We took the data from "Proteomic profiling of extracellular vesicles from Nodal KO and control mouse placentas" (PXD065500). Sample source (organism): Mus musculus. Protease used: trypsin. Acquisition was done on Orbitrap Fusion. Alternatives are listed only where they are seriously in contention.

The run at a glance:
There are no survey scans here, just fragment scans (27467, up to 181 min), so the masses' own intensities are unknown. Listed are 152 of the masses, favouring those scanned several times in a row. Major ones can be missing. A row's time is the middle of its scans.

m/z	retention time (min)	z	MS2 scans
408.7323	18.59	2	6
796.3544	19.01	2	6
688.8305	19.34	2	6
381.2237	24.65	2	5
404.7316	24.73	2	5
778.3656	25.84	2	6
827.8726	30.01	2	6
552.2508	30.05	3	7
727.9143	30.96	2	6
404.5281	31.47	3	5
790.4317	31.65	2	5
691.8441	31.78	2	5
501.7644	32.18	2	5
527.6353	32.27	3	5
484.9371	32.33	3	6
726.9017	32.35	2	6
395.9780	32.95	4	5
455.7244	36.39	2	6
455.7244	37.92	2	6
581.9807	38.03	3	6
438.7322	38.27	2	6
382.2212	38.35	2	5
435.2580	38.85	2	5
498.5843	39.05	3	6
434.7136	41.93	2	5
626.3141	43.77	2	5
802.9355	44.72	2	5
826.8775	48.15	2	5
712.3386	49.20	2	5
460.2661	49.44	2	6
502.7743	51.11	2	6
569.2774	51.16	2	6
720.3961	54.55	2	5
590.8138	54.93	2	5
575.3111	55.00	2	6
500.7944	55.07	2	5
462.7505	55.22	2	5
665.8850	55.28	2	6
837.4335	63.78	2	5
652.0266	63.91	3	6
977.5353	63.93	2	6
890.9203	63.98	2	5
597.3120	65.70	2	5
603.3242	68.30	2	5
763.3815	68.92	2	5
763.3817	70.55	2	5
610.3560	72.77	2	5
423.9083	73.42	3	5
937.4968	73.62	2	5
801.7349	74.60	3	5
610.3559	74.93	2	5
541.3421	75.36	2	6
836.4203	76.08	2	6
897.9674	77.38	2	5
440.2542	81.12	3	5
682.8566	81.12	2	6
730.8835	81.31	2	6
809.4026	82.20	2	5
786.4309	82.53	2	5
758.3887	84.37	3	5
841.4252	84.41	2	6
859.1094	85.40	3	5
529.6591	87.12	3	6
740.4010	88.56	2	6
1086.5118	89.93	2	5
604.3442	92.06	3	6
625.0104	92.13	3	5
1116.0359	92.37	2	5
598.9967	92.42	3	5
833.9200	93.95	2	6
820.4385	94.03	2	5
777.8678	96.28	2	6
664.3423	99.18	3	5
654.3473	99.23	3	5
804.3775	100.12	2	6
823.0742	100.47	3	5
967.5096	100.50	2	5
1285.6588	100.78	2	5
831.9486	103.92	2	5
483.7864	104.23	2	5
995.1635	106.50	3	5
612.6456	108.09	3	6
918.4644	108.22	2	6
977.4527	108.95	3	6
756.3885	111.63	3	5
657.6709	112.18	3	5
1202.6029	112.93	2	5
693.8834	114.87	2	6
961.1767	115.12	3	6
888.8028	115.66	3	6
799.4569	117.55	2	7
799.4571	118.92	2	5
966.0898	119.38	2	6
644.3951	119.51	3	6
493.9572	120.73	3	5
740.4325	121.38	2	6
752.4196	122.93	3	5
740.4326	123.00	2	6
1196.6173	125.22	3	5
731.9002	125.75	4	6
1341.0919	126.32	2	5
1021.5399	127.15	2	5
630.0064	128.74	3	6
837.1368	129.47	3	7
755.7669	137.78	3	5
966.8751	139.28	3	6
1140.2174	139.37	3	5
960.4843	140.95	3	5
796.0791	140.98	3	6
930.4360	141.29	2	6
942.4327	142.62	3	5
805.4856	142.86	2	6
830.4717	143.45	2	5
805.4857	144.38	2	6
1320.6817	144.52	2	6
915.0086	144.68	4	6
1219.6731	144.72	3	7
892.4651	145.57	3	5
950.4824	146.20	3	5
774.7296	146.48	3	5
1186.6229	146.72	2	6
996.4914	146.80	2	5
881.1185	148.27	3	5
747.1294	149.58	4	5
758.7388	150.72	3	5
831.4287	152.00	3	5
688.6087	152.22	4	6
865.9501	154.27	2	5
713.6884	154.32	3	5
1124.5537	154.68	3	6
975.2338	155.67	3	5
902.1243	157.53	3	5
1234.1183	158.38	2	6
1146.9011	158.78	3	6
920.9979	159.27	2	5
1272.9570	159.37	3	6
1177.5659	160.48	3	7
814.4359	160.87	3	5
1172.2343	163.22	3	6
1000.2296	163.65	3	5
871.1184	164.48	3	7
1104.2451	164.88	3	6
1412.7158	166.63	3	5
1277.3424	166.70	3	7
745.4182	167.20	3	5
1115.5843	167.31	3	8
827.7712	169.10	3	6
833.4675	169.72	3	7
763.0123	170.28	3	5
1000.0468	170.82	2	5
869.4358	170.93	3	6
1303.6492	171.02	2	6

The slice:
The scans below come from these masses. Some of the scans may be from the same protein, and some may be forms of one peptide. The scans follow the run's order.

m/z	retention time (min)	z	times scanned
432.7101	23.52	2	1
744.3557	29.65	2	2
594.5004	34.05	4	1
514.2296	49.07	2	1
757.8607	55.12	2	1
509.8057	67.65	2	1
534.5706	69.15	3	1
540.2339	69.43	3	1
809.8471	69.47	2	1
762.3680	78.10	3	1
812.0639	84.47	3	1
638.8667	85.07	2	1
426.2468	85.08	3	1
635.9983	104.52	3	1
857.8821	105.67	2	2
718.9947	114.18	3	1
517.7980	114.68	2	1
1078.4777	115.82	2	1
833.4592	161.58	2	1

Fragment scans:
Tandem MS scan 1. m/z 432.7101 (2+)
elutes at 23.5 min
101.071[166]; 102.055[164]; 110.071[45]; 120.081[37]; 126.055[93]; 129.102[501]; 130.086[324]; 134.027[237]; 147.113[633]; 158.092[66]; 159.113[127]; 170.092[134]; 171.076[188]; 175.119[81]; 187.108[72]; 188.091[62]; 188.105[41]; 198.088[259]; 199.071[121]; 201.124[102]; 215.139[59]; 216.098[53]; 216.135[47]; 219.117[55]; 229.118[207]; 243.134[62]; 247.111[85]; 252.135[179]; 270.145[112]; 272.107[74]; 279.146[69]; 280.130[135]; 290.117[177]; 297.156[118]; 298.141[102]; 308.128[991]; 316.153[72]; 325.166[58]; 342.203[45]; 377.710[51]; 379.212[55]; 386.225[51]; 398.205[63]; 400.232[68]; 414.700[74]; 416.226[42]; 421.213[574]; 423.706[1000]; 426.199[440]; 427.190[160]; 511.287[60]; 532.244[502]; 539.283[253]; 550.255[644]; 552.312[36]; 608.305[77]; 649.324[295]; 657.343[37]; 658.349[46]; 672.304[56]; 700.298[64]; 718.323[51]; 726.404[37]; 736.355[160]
Peptide call: QSVELC[+58.0055]K
Certainty: strong, 90%
Also possible: n/a
From: Clathrin heavy chain 1 (Cltc, Q68FD5)
Identified fragments: 147.113: y_1 +K, 308.128: y_2 +C[+58.0055], 421.213: y_3 +L, 550.255: y_4 +E, 649.324: y_5 +V, 325.166: y_5^2+, 736.355: y_6 +S, 216.098: b_2 +QS, 129.102: y_1-H2O, 130.086: y_1-NH3, 290.117: y_2-H2O, 532.244: y_4-H2O, 198.088: b_2-H2O, 199.071: b_2-NH3, 297.156: b_3-H2O, 298.141: b_3-NH3, 426.199: b_4-H2O, 539.283: b_5-H2O, 700.298: b_6-H2O, 101.071: a_1, 188.105: a_2, 423.706: p-H2O^2+, 159.113: internal-SV-CO, 187.108: internal-SV, 201.124: internal-VE-CO, 215.139: internal-EL-CO, 229.118: internal-VE, 243.134: internal-EL, 316.153: internal-SVE, 342.203: internal-VEL, 102.055: Imm-E

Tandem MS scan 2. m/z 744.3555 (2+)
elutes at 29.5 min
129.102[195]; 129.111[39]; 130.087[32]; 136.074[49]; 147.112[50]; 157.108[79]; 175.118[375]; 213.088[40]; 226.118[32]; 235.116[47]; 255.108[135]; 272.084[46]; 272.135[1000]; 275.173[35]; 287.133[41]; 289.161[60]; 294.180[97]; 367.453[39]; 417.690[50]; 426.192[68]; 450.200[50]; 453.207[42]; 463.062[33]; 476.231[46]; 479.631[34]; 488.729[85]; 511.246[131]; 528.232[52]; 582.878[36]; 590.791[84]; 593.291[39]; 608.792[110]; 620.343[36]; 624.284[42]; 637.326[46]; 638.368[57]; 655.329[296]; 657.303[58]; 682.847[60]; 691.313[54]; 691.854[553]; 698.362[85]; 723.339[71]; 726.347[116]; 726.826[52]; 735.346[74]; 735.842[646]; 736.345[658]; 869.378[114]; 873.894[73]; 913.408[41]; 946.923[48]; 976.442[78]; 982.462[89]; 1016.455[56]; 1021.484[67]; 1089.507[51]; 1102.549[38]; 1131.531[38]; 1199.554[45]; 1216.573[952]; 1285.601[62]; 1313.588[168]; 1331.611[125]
Peptide call: RDPHLAC[+58.0055]VAYER
Certainty: strong, 90%
Also possible: n/a
From: Clathrin heavy chain 1 (Cltc, Q68FD5)
Identified fragments: 175.118: y_1 +R, 637.326: y_5, 869.378: y_7 +AC[+58.0055], 982.462: y_8 +L, 1216.573: y_10 +PH, 608.792: y_10^2+, 1331.611: y_11 +D, 272.135: b_2 +RD, 426.192: b_7^2+, 1021.484: b_9 +VA, 511.246: b_9^2+, 1313.588: b_11 +YE, 657.303: b_11^2+, 157.108: y_1-H2O, 287.133: y_2-NH3, 450.200: y_3-NH3, 1199.554: y_10-NH3, 255.108: b_2-NH3, 129.111: a_1, 1285.601: a_11, 735.346: p-H2O^2+, 735.842: p-NH3^2+, 213.088: internal-DP, 235.116: internal-PH, 136.074: Imm-Y, 736.345: p-NH3^2+ M+1

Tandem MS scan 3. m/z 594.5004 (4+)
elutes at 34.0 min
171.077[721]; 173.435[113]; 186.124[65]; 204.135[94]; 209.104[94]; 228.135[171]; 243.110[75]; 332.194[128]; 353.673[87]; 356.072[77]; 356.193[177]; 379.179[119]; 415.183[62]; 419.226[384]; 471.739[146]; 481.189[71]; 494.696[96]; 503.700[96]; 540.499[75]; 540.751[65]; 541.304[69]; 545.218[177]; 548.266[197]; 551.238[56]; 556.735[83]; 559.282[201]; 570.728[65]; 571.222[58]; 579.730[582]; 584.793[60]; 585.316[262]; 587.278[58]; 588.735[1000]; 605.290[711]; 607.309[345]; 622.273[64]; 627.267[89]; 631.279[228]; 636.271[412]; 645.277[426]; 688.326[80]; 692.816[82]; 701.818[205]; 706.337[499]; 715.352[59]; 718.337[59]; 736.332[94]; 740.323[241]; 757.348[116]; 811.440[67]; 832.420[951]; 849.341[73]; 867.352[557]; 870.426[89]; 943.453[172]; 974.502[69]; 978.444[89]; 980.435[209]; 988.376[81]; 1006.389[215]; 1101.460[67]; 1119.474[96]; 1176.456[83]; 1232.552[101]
Peptide call: unknown

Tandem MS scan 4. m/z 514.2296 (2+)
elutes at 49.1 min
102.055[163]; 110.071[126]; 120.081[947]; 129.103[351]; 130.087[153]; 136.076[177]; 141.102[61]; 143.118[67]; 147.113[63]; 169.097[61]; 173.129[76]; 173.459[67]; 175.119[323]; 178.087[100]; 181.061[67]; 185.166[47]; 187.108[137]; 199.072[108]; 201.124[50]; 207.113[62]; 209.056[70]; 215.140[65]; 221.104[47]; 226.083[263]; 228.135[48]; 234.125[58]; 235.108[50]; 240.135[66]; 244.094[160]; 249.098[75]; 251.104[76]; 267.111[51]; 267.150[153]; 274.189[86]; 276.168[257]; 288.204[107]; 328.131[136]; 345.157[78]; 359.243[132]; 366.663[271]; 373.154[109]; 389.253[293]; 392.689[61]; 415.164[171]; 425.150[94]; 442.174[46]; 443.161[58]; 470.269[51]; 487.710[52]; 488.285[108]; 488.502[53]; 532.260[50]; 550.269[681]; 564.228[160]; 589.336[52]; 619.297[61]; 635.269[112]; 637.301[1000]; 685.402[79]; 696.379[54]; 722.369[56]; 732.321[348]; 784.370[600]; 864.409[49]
Peptide call: ENFSC[+58.0055]LTR
Certainty: strong, 90%
Also possible: n/a
From: Malate dehydrogenase, cytoplasmic (Mdh1, P14152)
Identified fragments: 175.119: y_1 +R, 276.168: y_2 +T, 389.253: y_3 +L, 550.269: y_4 +C[+58.0055], 637.301: y_5 +S, 784.370: y_6 +F, 392.689: y_6^2+, 244.094: b_2 +EN, 532.260: y_4-H2O, 619.297: y_5-H2O, 226.083: b_2-H2O, 373.154: b_3-H2O, 102.055: a_1, 207.113: internal-FS-CO, 215.140: internal-LT, 235.108: internal-FS, 120.081: Imm-F

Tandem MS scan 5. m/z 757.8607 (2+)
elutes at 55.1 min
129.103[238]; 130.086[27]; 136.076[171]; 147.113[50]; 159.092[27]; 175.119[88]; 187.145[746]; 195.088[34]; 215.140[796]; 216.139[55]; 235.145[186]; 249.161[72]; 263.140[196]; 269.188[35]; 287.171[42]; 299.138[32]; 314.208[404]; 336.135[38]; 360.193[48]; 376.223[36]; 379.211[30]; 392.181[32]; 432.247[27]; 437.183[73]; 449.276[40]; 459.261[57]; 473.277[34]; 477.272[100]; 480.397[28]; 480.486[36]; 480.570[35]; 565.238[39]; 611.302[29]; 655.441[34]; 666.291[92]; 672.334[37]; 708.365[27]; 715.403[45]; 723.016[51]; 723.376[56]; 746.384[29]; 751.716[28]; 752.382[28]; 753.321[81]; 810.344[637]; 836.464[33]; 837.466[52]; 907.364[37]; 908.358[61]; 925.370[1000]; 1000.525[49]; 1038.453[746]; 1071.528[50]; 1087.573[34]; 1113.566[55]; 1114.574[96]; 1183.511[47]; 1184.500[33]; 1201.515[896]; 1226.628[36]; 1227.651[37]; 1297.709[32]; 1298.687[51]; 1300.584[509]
Peptide call: TIVYLDGSTQTC[+58.0055]R
Certainty: strong, 90%
Also possible: n/a
From: 5'-nucleotidase (Nt5e, Q61503)
Identified fragments: 175.119: y_1 +R, 336.135: y_2 +C[+58.0055], 437.183: y_3 +T, 565.238: y_4 +Q, 666.291: y_5 +T, 753.321: y_6 +S, 810.344: y_7 +G, 925.370: y_8 +D, 1038.453: y_9 +L, 1201.515: y_10 +Y, 1300.584: y_11 +V, 215.140: b_2 +TI, 314.208: b_3 +V, 477.272: b_4 +Y, 907.364: y_8-H2O, 1183.511: y_10-H2O, 1184.500: y_10-NH3, 459.261: b_4-H2O, 187.145: a_2, 449.276: a_4, 235.145: internal-VY-CO, 263.140: internal-VY, 376.223: internal-IVY, 392.181: internal-YLD, 136.076: Imm-Y, 216.139: b_2 M+1

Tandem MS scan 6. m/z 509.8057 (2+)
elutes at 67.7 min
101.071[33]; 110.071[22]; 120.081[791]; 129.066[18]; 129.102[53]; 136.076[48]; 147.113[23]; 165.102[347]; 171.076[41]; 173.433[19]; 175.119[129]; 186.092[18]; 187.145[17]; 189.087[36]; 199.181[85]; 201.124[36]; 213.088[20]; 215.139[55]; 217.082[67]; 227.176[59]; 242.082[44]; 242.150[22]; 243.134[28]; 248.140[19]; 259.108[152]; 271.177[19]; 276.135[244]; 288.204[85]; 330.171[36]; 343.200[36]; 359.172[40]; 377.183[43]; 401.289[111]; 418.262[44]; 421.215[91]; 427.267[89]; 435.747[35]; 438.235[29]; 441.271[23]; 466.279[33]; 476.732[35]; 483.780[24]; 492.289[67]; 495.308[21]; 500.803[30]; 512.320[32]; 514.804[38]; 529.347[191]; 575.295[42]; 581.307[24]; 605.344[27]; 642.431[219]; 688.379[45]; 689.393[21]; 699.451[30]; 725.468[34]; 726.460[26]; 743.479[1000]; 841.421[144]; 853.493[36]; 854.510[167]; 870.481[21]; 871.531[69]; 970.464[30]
Peptide call: FQTLQIIR
Certainty: very strong, 99%
Also possible: n/a
From: Amine oxidase (Aoc1l2, E9Q745)
Identified fragments: 175.119: y_1 +R, 288.204: y_2 +I, 401.289: y_3 +I, 529.347: y_4 +Q, 642.431: y_5 +L, 743.479: y_6 +T, 871.531: y_7 +Q, 276.135: b_2 +FQ, 377.183: b_3 +T, 271.177: y_2-NH3, 512.320: y_4-NH3, 725.468: y_6-H2O, 854.510: y_7-NH3, 427.267: y_7-H2O^2+, 259.108: b_2-NH3, 359.172: b_3-H2O, 248.140: a_2, 500.803: p-H2O^2+, 187.145: internal-TL-CO, 199.181: internal-II-CO, 215.139: internal-TL, 227.176: internal-II, 242.150: internal-LQ, 343.200: internal-QTL, 101.071: Imm-Q, 120.081: Imm-F, 726.460: y_6-H2O M+1

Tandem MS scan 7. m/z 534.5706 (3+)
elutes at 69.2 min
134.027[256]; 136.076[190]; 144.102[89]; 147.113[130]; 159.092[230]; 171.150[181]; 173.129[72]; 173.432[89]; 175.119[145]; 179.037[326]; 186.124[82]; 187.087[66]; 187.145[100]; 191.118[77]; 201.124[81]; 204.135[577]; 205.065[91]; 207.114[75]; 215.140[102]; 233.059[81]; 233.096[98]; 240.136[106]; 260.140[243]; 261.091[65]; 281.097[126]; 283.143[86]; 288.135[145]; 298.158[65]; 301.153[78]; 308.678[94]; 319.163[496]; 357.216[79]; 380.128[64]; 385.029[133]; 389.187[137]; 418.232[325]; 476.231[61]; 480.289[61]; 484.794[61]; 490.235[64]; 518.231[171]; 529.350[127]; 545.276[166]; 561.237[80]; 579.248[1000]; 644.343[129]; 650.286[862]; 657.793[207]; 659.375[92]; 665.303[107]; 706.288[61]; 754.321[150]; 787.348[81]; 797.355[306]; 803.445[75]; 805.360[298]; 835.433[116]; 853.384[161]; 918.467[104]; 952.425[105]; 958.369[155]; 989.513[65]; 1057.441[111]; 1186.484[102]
Peptide call: TWKEVC[+58.0055]FAC[+58.0055]VDGK
Certainty: strong, 90%
Also possible: n/a
From: Clathrin heavy chain 1 (Cltc, Q68FD5)
Identified fragments: 147.113: y_1 +K, 204.135: y_2 +G, 319.163: y_3 +D, 418.232: y_4 +V, 579.248: y_5 +C[+58.0055], 650.286: y_6 +A, 797.355: y_7 +F, 958.369: y_8 +C[+58.0055], 1057.441: y_9 +V, 1186.484: y_10 +E, 657.793: y_11^2+ +K, 288.135: b_2 +TW, 545.276: b_4 +KE, 644.343: b_5 +V, 805.360: b_6 +C[+58.0055], 952.425: b_7 +F, 186.124: y_2-H2O, 301.153: y_3-H2O, 561.237: y_5-H2O, 787.348: b_6-H2O, 260.140: a_2, 205.065: internal-AC[+58.0055]-CO, 233.059: internal-AC[+58.0055], 233.096: internal-VC[+58.0055]-CO, 261.091: internal-VC[+58.0055], 357.216: internal-KEV, 380.128: internal-C[+58.0055]FA, 518.231: internal-KEVC[+58.0055], 159.092: Imm-W

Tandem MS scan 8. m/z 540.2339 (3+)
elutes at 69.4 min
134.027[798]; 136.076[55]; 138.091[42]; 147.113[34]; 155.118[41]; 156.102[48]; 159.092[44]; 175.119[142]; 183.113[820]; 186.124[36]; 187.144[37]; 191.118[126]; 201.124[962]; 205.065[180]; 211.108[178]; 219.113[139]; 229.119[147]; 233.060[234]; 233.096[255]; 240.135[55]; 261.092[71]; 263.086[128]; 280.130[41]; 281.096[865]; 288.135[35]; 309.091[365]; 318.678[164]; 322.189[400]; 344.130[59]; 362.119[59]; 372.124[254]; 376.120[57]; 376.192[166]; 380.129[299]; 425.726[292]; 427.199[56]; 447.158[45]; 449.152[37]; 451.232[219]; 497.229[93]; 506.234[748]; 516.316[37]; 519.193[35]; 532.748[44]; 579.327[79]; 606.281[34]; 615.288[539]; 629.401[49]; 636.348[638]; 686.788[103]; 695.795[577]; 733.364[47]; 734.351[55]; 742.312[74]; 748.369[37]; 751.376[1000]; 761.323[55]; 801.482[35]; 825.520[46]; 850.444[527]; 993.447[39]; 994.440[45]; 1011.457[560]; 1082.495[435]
Peptide call: EVC[+58.0055]FAC[+58.0055]VDGKEFR
Certainty: strong, 90%
Also possible: n/a
From: Clathrin heavy chain 1 (Cltc, Q68FD5)
Identified fragments: 175.119: y_1 +R, 322.189: y_2 +F, 451.232: y_3 +E, 579.327: y_4 +K, 636.348: y_5 +G, 318.678: y_5^2+, 751.376: y_6 +D, 376.192: y_6^2+, 850.444: y_7 +V, 425.726: y_7^2+, 1011.457: y_8 +C[+58.0055], 506.234: y_8^2+, 1082.495: y_9 +A, 615.288: y_10^2+ +F, 695.795: y_11^2+ +C[+58.0055], 229.119: b_2 +EV, 733.364: y_6-H2O, 734.351: y_6-NH3, 993.447: y_8-H2O, 994.440: y_8-NH3, 497.229: y_8-H2O^2+, 532.748: y_9-H2O^2+, 606.281: y_10-H2O^2+, 686.788: y_11-H2O^2+, 211.108: b_2-H2O, 372.124: b_3-H2O, 519.193: b_4-H2O, 201.124: a_2, 186.124: internal-GK, 191.118: internal-FA-CO, 205.065: internal-AC[+58.0055]-CO, 219.113: internal-FA, 233.060: internal-AC[+58.0055], 233.096: internal-VC[+58.0055]-CO, 261.092: internal-VC[+58.0055], 281.096: internal-C[+58.0055]F-CO, 309.091: internal-C[+58.0055]F, 376.120: internal-C[+58.0055]VD, 380.129: internal-C[+58.0055]FA, 447.158: internal-AC[+58.0055]VD

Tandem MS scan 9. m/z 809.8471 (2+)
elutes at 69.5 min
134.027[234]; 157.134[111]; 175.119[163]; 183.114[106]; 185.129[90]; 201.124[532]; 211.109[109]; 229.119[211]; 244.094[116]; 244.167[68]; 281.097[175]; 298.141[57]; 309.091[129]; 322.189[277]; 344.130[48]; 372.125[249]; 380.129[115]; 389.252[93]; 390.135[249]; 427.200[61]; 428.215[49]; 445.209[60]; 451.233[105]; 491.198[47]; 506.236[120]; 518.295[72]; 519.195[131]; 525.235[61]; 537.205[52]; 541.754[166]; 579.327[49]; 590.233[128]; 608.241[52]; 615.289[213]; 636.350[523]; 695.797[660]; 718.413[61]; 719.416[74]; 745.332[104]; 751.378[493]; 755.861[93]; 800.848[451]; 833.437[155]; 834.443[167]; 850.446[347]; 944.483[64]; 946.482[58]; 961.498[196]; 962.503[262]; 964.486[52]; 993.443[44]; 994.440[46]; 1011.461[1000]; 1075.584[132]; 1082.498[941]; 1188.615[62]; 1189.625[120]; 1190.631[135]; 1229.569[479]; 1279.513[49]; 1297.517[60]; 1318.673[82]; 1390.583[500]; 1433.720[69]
Same neutral mass as scan 8, at another charge and at about the same time. Shared peaks include that scan's y_5, y_6, y_7, y_8, y_8^2+, y_9, y_10^2+ and y_11^2+.
Peptide call: EVC[+58.0055]FAC[+58.0055]VDGKEFR
Certainty: strong, 90%
Also possible: n/a
From: Clathrin heavy chain 1 (Cltc, Q68FD5)
Identified fragments: 175.119: y_1 +R, 322.189: y_2 +F, 451.233: y_3 +E, 579.327: y_4 +K, 636.350: y_5 +G, 751.378: y_6 +D, 850.446: y_7 +V, 1011.461: y_8 +C[+58.0055], 506.236: y_8^2+, 1082.498: y_9 +A, 541.754: y_9^2+, 1229.569: y_10 +F, 615.289: y_10^2+, 1390.583: y_11 +C[+58.0055], 695.797: y_11^2+, 745.332: y_12^2+ +V, 229.119: b_2 +EV, 390.135: b_3 +C[+58.0055], 537.205: b_4 +F, 608.241: b_5 +A, 1297.517: b_11, 993.443: y_8-H2O, 994.440: y_8-NH3, 211.109: b_2-H2O, 372.125: b_3-H2O, 519.195: b_4-H2O, 590.233: b_5-H2O, 1279.513: b_11-H2O, 201.124: a_2, 800.848: p-H2O^2+, 281.097: internal-C[+58.0055]F-CO, 309.091: internal-C[+58.0055]F, 380.129: internal-C[+58.0055]FA
Further peaks fit a co-eluting peptide: ALNENLQDTVETIR (2+), giving 185.129: b_2, 389.252: y_3, 428.215: b_4, 518.295: y_4, 718.413: y_6, 833.437: y_7, 961.498: y_8, 1188.615: y_10

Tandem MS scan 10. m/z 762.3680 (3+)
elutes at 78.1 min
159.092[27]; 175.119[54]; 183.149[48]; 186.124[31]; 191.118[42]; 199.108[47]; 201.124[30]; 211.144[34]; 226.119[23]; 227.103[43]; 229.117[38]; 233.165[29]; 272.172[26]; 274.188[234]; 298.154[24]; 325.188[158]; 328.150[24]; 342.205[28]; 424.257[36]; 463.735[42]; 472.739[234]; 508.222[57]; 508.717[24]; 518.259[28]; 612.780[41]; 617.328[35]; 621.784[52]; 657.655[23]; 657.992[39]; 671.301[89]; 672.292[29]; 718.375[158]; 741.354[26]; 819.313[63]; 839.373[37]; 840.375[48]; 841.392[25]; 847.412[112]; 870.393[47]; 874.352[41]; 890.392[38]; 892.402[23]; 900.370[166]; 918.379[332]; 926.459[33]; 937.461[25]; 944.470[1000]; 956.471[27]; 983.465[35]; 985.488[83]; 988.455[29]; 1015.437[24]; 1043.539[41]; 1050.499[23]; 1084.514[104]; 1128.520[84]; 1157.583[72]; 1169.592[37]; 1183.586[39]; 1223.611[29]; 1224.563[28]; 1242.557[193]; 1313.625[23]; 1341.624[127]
Peptide call: AFNSC[+58.0055]HTVPINVPETVEDVR
Certainty: strong, 90%
Also possible: n/a
From: Prolactin-7D1 (Prl7d1, P04769)
Identified fragments: 175.119: y_1 +R, 274.188: y_2 +V, 518.259: y_4 +ED, 617.328: y_5 +V, 718.375: y_6 +T, 847.412: y_7 +E, 944.470: y_8 +P, 472.739: y_8^2+, 1043.539: y_9 +V, 1157.583: y_10 +N, 819.313: b_7, 918.379: b_8 +V, 1015.437: b_9 +P, 508.222: b_9^2+, 1128.520: b_10 +I, 1242.557: b_11 +N, 621.784: b_11^2+, 1341.624: b_12 +V, 926.459: y_8-H2O, 463.735: y_8-H2O^2+, 900.370: b_8-H2O, 1224.563: b_11-H2O, 612.780: b_11-H2O^2+, 191.118: a_2, 890.392: a_8, 1313.625: a_12, 183.149: internal-PI-CO, 199.108: internal-PE-CO, 201.124: internal-TV, 211.144: internal-PI, 227.103: internal-PE, 229.117: internal-VE, 325.188: internal-PIN, 328.150: internal-PET, 424.257: internal-VPIN, 508.717: b_9^2+ M+1

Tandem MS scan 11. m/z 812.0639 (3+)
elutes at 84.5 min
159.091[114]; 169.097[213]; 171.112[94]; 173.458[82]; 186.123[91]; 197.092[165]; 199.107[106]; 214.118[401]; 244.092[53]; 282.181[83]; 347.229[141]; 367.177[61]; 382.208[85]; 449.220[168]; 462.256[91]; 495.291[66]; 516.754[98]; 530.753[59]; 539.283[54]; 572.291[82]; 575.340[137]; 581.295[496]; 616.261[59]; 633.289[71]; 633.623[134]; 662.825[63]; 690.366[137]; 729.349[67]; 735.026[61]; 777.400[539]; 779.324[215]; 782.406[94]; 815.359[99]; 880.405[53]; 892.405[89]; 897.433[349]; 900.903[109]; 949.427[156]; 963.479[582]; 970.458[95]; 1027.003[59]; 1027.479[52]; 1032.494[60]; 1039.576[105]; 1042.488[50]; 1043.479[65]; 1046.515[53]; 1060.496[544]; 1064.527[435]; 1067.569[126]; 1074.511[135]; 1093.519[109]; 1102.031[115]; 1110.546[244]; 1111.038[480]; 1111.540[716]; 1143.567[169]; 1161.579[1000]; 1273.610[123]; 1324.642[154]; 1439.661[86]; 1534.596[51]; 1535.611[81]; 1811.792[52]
Peptide call: VNPAIKENEDYPTWSDLDSLK
Certainty: very strong, 99%
Also possible: n/a
From: Prolactin-7D1 (Prl7d1, P04769)
Identified fragments: 347.229: y_3 +SLK, 462.256: y_4 +D, 575.340: y_5 +L, 690.366: y_6 +D, 777.400: y_7 +S, 963.479: y_8 +W, 1064.527: y_9 +T, 1161.579: y_10 +P, 581.295: y_10^2+, 1324.642: y_11 +Y, 662.825: y_11^2+, 1439.661: y_12 +D, 1811.792: y_15 +ENE, 970.458: y_16^2+ +K, 1027.003: y_17^2+ +I, 1111.038: y_19^2+ +PA, 214.118: b_2 +VN, 382.208: b_4 +PA, 495.291: b_5 +I, 1110.546: b_10, 1273.610: b_11 +Y, 1046.515: y_9-H2O, 1143.567: y_10-H2O, 572.291: y_10-H2O^2+, 1102.031: y_19-H2O^2+, 197.092: b_2-NH3, 1093.519: b_10-NH3, 186.123: a_2, 169.097: internal-PA, 171.112: internal-PT-CO, 199.107: internal-PT, 244.092: internal-EN, 282.181: internal-PAI, 159.091: Imm-W, 1111.540: y_19^2+ M+1

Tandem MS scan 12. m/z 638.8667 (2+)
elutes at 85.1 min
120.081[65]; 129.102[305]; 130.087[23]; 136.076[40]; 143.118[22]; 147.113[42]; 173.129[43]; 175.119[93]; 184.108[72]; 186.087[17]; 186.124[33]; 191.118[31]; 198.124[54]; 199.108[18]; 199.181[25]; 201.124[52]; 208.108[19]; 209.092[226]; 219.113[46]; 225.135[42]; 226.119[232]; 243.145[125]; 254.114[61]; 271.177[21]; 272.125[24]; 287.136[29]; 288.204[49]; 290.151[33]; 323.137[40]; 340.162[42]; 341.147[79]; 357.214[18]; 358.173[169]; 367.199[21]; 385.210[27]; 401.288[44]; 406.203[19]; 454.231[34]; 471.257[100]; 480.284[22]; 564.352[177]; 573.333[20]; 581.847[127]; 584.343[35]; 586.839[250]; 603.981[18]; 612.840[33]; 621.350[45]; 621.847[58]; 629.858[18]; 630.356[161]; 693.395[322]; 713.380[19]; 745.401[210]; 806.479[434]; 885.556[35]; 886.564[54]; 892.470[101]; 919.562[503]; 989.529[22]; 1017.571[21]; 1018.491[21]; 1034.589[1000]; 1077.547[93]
Peptide call: NKDLLEYIIR
Certainty: very strong, 99%
Also possible: n/a
From: Prolactin-7D1 (Prl7d1, P04769)
Identified fragments: 175.119: y_1 +R, 288.204: y_2 +I, 401.288: y_3 +I, 564.352: y_4 +Y, 693.395: y_5 +E, 806.479: y_6 +L, 919.562: y_7 +L, 1034.589: y_8 +D, 581.847: y_9^2+ +K, 243.145: b_2 +NK, 358.173: b_3 +D, 471.257: b_4 +L, 584.343: b_5 +L, 713.380: b_6 +E, 989.529: b_8 +YI, 271.177: y_2-NH3, 1017.571: y_8-NH3, 573.333: y_9-NH3^2+, 225.135: b_2-H2O, 226.119: b_2-NH3, 340.162: b_3-H2O, 341.147: b_3-NH3, 454.231: b_4-NH3, 629.858: p-H2O^2+, 630.356: p-NH3^2+, 357.214: internal-KDL, 406.203: internal-LEY, 136.076: Imm-Y

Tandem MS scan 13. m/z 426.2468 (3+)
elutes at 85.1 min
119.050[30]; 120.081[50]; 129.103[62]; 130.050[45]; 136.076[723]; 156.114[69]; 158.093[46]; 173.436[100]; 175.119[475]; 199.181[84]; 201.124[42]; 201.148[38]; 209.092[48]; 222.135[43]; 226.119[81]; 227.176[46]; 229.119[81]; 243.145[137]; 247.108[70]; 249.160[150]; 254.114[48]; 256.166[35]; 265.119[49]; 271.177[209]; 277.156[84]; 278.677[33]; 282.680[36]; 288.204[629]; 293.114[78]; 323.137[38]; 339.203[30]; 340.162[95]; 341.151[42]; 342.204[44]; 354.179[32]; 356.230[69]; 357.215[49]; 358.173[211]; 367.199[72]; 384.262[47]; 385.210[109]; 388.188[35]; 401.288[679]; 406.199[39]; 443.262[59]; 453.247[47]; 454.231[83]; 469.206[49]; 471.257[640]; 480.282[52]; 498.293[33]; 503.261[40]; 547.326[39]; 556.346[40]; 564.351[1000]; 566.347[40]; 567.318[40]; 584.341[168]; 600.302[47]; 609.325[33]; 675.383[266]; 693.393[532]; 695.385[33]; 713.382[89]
The same neutral mass as scan 12, at another charge and at about the same time. Shared peaks include that scan's b_4, b_5, b_6, y_1, y_2, y_3, y_4 and y_5.
Peptide call: NKDLLEYIIR
Certainty: very strong, 99%
Also possible: n/a
From: Prolactin-7D1 (Prl7d1, P04769)
Identified fragments: 175.119: y_1 +R, 288.204: y_2 +I, 401.288: y_3 +I, 201.148: y_3^2+, 564.351: y_4 +Y, 282.680: y_4^2+, 693.393: y_5 +E, 243.145: b_2 +NK, 358.173: b_3 +D, 471.257: b_4 +L, 584.341: b_5 +L, 713.382: b_6 +E, 158.093: y_1-NH3, 271.177: y_2-NH3, 384.262: y_3-NH3, 547.326: y_4-NH3, 675.383: y_5-H2O, 226.119: b_2-NH3, 340.162: b_3-H2O, 453.247: b_4-H2O, 454.231: b_4-NH3, 567.318: b_5-NH3, 443.262: a_4, 556.346: a_5, 199.181: internal-LL-CO, 201.124: internal-DL-CO, 227.176: internal-LL, 229.119: internal-DL, 249.160: internal-YI-CO, 265.119: internal-EY-CO, 277.156: internal-YI, 293.114: internal-EY, 342.204: internal-DLL, 357.215: internal-KDL, 388.188: internal-LEY-H2O, 406.199: internal-LEY, 136.076: Imm-Y

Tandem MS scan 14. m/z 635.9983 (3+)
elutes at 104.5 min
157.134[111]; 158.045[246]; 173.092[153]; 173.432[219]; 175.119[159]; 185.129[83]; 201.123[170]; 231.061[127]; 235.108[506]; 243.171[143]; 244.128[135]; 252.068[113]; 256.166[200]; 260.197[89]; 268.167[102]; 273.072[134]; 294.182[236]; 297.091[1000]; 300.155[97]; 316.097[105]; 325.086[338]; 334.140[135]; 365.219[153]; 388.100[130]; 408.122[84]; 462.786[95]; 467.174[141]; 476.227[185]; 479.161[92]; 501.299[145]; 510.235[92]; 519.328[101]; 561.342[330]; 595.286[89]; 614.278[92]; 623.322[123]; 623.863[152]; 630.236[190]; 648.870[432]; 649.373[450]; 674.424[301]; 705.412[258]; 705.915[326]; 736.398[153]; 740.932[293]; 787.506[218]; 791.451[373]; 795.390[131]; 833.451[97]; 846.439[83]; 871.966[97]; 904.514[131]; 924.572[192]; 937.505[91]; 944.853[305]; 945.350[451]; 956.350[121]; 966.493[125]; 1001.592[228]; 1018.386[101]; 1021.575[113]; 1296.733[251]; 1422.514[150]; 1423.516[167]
Peptide call: YC[+58.0055]TAISGDLHILPVAFK
Certainty: strong, 90%
Also possible: n/a
From: Epidermal growth factor receptor (Egfr, Q01279)
Identified fragments: 294.182: y_2 +FK, 365.219: y_3 +A, 561.342: y_5 +PV, 674.424: y_6 +L, 787.506: y_7 +I, 924.572: y_8 +H, 462.786: y_8^2+, 519.328: y_9^2+ +L, 1296.733: y_12 +SGD, 648.870: y_12^2+, 705.412: y_13^2+ +I, 740.932: y_14^2+ +A, 791.451: y_15^2+ +T, 871.966: y_16^2+ +C[+58.0055], 325.086: b_2 +YC[+58.0055], 408.122: b_3-H2O, 479.161: b_4-H2O, 297.091: a_2, 268.167: internal-PVA, 649.373: y_12^2+ M+1, 705.915: y_13^2+ M+1

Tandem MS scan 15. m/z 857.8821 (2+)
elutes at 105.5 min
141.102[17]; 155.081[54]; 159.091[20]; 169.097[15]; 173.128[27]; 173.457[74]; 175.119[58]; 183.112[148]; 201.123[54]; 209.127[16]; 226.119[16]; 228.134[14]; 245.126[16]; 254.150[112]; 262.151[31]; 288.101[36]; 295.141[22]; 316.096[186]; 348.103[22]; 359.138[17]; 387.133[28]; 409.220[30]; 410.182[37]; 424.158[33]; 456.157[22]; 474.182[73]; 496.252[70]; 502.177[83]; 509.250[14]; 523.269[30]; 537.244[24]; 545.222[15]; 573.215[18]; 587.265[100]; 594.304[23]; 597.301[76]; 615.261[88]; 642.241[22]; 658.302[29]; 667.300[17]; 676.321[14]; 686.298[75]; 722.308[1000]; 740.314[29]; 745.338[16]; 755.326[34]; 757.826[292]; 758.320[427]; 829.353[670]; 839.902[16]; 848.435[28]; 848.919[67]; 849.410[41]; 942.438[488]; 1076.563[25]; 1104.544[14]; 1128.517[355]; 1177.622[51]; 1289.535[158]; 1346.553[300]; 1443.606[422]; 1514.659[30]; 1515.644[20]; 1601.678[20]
Peptide call: LSAPGC[+58.0055]WLAC[+58.0055]TSFSR
Certainty: strong, 90%
Also possible: n/a
From: Proteolipid protein 2 (Plp2, Q9R1Q7)
Identified fragments: 175.119: y_1 +R, 262.151: y_2 +S, 409.220: y_3 +F, 496.252: y_4 +S, 597.301: y_5 +T, 758.320: y_6 +C[+58.0055], 829.353: y_7 +A, 942.438: y_8 +L, 1128.517: y_9 +W, 1289.535: y_10 +C[+58.0055], 1346.553: y_11 +G, 1443.606: y_12 +P, 722.308: y_12^2+, 757.826: y_13^2+ +A, 1601.678: y_14 +S, 201.123: b_2 +LS, 245.126: y_2-NH3, 183.112: b_2-H2O, 254.150: b_3-H2O, 755.326: b_7-H2O, 173.128: a_2, 141.102: internal-AP-CO, 155.081: internal-PG, 169.097: internal-AP, 226.119: internal-APG, 316.096: internal-PGC[+58.0055], 348.103: internal-C[+58.0055]W, 387.133: internal-APGC[+58.0055], 502.177: internal-PGC[+58.0055]W, 615.261: internal-PGC[+58.0055]WL, 686.298: internal-PGC[+58.0055]WLA, 159.091: Imm-W

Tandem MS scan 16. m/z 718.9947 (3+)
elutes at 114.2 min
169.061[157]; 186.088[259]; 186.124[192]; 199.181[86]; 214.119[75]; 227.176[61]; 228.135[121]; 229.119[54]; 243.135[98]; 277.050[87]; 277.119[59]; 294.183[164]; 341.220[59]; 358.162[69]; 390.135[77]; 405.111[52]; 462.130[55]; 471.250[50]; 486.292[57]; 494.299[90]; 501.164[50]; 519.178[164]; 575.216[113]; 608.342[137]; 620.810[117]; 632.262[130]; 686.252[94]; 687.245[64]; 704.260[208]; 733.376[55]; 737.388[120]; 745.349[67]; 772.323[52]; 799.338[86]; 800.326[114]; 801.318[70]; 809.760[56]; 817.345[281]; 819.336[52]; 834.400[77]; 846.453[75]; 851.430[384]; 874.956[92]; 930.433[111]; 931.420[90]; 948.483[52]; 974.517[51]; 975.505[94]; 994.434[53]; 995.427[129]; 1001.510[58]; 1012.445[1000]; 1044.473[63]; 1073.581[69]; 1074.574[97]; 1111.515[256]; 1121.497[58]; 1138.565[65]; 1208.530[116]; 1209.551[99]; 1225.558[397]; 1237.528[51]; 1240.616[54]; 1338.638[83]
Peptide call: GQC[+58.0055]DLELINVC[+58.0055]NENSLFK
Certainty: strong, 90%
Also possible: n/a
From: Clathrin heavy chain 1 (Cltc, Q68FD5)
Identified fragments: 294.183: y_2 +FK, 494.299: y_4 +SL, 608.342: y_5 +N, 737.388: y_6 +E, 851.430: y_7 +N, 1012.445: y_8 +C[+58.0055], 1111.515: y_9 +V, 1225.558: y_10 +N, 1338.638: y_11 +I, 186.088: b_2 +GQ, 462.130: b_4 +C[+58.0055]D, 575.216: b_5 +L, 704.260: b_6 +E, 817.345: b_7 +L, 930.433: b_8 +I, 1044.473: b_9 +N, 834.400: y_7-NH3, 994.434: y_8-H2O, 995.427: y_8-NH3, 1208.530: y_10-NH3, 169.061: b_2-NH3, 686.252: b_6-H2O, 799.338: b_7-H2O, 186.124: internal-NV-CO, 199.181: internal-LI-CO, 214.119: internal-NV, 227.176: internal-LI, 228.135: internal-IN, 229.119: internal-DL, 243.135: internal-LE, 277.050: internal-C[+58.0055]D, 341.220: internal-LIN, 358.162: internal-DLE, 390.135: internal-C[+58.0055]DL, 405.111: internal-QC[+58.0055]D, 471.250: internal-DLEL, 519.178: internal-C[+58.0055]DLE, 687.245: b_6-H2O M+1, 1209.551: y_10-NH3 M+1

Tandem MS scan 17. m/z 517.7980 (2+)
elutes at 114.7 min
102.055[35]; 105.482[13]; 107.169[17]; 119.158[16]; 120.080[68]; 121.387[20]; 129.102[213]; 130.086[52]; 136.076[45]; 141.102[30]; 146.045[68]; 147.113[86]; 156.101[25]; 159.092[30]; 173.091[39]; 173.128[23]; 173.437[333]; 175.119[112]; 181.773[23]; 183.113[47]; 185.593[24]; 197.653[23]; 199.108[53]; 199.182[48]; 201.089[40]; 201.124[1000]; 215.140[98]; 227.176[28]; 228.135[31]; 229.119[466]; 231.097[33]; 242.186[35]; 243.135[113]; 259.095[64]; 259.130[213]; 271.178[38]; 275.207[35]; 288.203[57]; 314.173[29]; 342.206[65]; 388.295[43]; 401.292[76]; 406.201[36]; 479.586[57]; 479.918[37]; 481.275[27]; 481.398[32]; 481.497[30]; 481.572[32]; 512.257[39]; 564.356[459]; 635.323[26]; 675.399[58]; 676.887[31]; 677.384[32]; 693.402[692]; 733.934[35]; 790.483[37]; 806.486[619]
Relative to scan 13, this peptide measures about 242.14 Da lighter. Shared peaks include scan 13's y_1, y_2, y_3, y_4 and y_5. Shifted by that mass: that scan's b_4 to 229.119 (b_2 here), b_5 to 342.206 (b_3 here).
Peptide call: DLLEYIIR
Certainty: very strong, 99%
Also possible: n/a
From: Prolactin-7D1 (Prl7d1, P04769)
Identified fragments: 175.119: y_1 +R, 288.203: y_2 +I, 401.292: y_3 +I, 564.356: y_4 +Y, 693.402: y_5 +E, 806.486: y_6 +L, 229.119: b_2 +DL, 342.206: b_3 +L, 271.178: y_2-NH3, 675.399: y_5-H2O, 201.124: a_2, 199.182: internal-LL-CO, 215.140: internal-LE-CO, 227.176: internal-LL, 243.135: internal-LE, 406.201: internal-LEY, 102.055: Imm-E, 136.076: Imm-Y

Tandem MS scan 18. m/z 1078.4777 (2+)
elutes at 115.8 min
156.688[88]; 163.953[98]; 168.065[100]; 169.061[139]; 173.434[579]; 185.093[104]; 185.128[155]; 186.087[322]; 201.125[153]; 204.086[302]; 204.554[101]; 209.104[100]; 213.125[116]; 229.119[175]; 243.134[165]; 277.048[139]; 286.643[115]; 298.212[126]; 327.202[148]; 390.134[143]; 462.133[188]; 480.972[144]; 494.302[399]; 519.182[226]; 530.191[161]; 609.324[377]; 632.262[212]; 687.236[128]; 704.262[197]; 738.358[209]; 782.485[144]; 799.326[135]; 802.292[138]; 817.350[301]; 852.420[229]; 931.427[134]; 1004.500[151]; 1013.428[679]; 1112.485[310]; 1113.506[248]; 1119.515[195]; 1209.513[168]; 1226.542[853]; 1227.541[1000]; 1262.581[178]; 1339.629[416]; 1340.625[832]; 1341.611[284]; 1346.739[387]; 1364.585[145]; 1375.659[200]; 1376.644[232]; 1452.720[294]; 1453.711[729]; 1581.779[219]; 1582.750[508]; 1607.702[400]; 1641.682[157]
Against scan 16, the neutral mass is about 0.98 Da heavier. The peaks in common include scan 16's b_2, b_4, b_6, b_7 and y_4. Moved by the same mass: scan 16's y_5 to 609.324, y_6 to 738.358, y_7 to 852.420, y_8 to 1013.428, y_9 to 1112.485.
Peptide call: GQC[+58.0055]DLELINVC[+58.0055]NEN[+0.9840]SLFK
Certainty: strong, 90%
Also possible: n/a
From: Clathrin heavy chain 1 (Cltc, Q68FD5)
Identified fragments: 494.302: y_4, 609.324: y_5 +N[+0.9840], 738.358: y_6 +E, 852.420: y_7 +N, 1013.428: y_8 +C[+58.0055], 1112.485: y_9 +V, 1226.542: y_10 +N, 1339.629: y_11 +I, 1452.720: y_12 +L, 1581.779: y_13 +E, 186.087: b_2 +GQ, 462.133: b_4 +C[+58.0055]D, 704.262: b_6 +LE, 817.350: b_7 +L, 1209.513: y_10-NH3, 169.061: b_2-NH3, 687.236: b_6-NH3, 799.326: b_7-H2O, 327.202: internal-INV, 390.134: internal-C[+58.0055]DL, 519.182: internal-C[+58.0055]DLE, 1113.506: y_9 M+1, 1227.541: y_10 M+1

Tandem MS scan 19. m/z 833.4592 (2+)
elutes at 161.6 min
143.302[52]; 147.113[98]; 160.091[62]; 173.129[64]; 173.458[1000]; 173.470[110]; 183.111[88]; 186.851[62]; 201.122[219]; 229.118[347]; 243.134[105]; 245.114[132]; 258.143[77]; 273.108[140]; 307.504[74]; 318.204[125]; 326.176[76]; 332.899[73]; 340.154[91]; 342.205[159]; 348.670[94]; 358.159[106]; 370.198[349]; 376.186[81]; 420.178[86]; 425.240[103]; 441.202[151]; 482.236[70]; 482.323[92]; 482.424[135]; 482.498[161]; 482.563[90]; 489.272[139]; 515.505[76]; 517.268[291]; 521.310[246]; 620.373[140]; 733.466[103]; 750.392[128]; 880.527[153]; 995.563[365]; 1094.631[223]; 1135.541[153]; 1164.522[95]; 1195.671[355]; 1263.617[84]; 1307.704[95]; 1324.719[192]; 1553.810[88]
Peptide call: IDLETVDFLVNFLK
Certainty: very strong, 99%
Also possible: n/a
From: Prolactin-7D1 (Prl7d1, P04769)
Identified fragments: 147.113: y_1 +K, 521.310: y_4 +NFL, 620.373: y_5 +V, 733.466: y_6 +L, 880.527: y_7 +F, 995.563: y_8 +D, 1094.631: y_9 +V, 1195.671: y_10 +T, 1324.719: y_11 +E, 229.118: b_2 +ID, 342.205: b_3 +L, 489.272: y_8-H2O^2+, 1307.704: y_11-NH3, 201.122: a_2, 340.154: internal-DLE-H2O, 358.159: internal-DLE, 376.186: internal-DFL

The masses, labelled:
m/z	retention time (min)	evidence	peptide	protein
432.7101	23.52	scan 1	QSVELC[+58.0055]K	Cltc
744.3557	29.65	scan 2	RDPHLAC[+58.0055]VAYER	Cltc
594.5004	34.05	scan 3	not assigned	-
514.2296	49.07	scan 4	ENFSC[+58.0055]LTR	Mdh1
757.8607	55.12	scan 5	TIVYLDGSTQTC[+58.0055]R	Nt5e
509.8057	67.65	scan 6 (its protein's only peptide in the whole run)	FQTLQIIR	Aoc1l2 (rests on one peptide)
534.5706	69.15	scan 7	TWKEVC[+58.0055]FAC[+58.0055]VDGK	Cltc
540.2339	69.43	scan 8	EVC[+58.0055]FAC[+58.0055]VDGKEFR	Cltc
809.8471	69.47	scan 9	EVC[+58.0055]FAC[+58.0055]VDGKEFR	Cltc
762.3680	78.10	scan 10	AFNSC[+58.0055]HTVPINVPETVEDVR	Prl7d1
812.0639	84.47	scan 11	VNPAIKENEDYPTWSDLDSLK	Prl7d1
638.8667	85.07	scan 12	NKDLLEYIIR	Prl7d1
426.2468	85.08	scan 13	NKDLLEYIIR	Prl7d1
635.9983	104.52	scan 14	YC[+58.0055]TAISGDLHILPVAFK	Egfr
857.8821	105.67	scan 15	LSAPGC[+58.0055]WLAC[+58.0055]TSFSR	Plp2
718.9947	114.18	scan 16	GQC[+58.0055]DLELINVC[+58.0055]NENSLFK	Cltc
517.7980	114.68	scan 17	DLLEYIIR	Prl7d1
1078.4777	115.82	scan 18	GQC[+58.0055]DLELINVC[+58.0055]NEN[+0.9840]SLFK	Cltc
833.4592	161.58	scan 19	IDLETVDFLVNFLK	Prl7d1

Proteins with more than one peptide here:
- Scans 1, 2, 7, 8, 9, 16 and 18: 5 peptides of Clathrin heavy chain 1 (Cltc, Q68FD5). These scans cover residues 912-941, 1252-1267 and 1523-1529 of its 1675 residues.
- Scans 10, 11, 12, 13, 17 and 19: 5 peptides of Prolactin-7D1 (Prl7d1, P04769). These scans cover residues 95-114, 164-173, 178-198 and 218-231 of its 244 residues.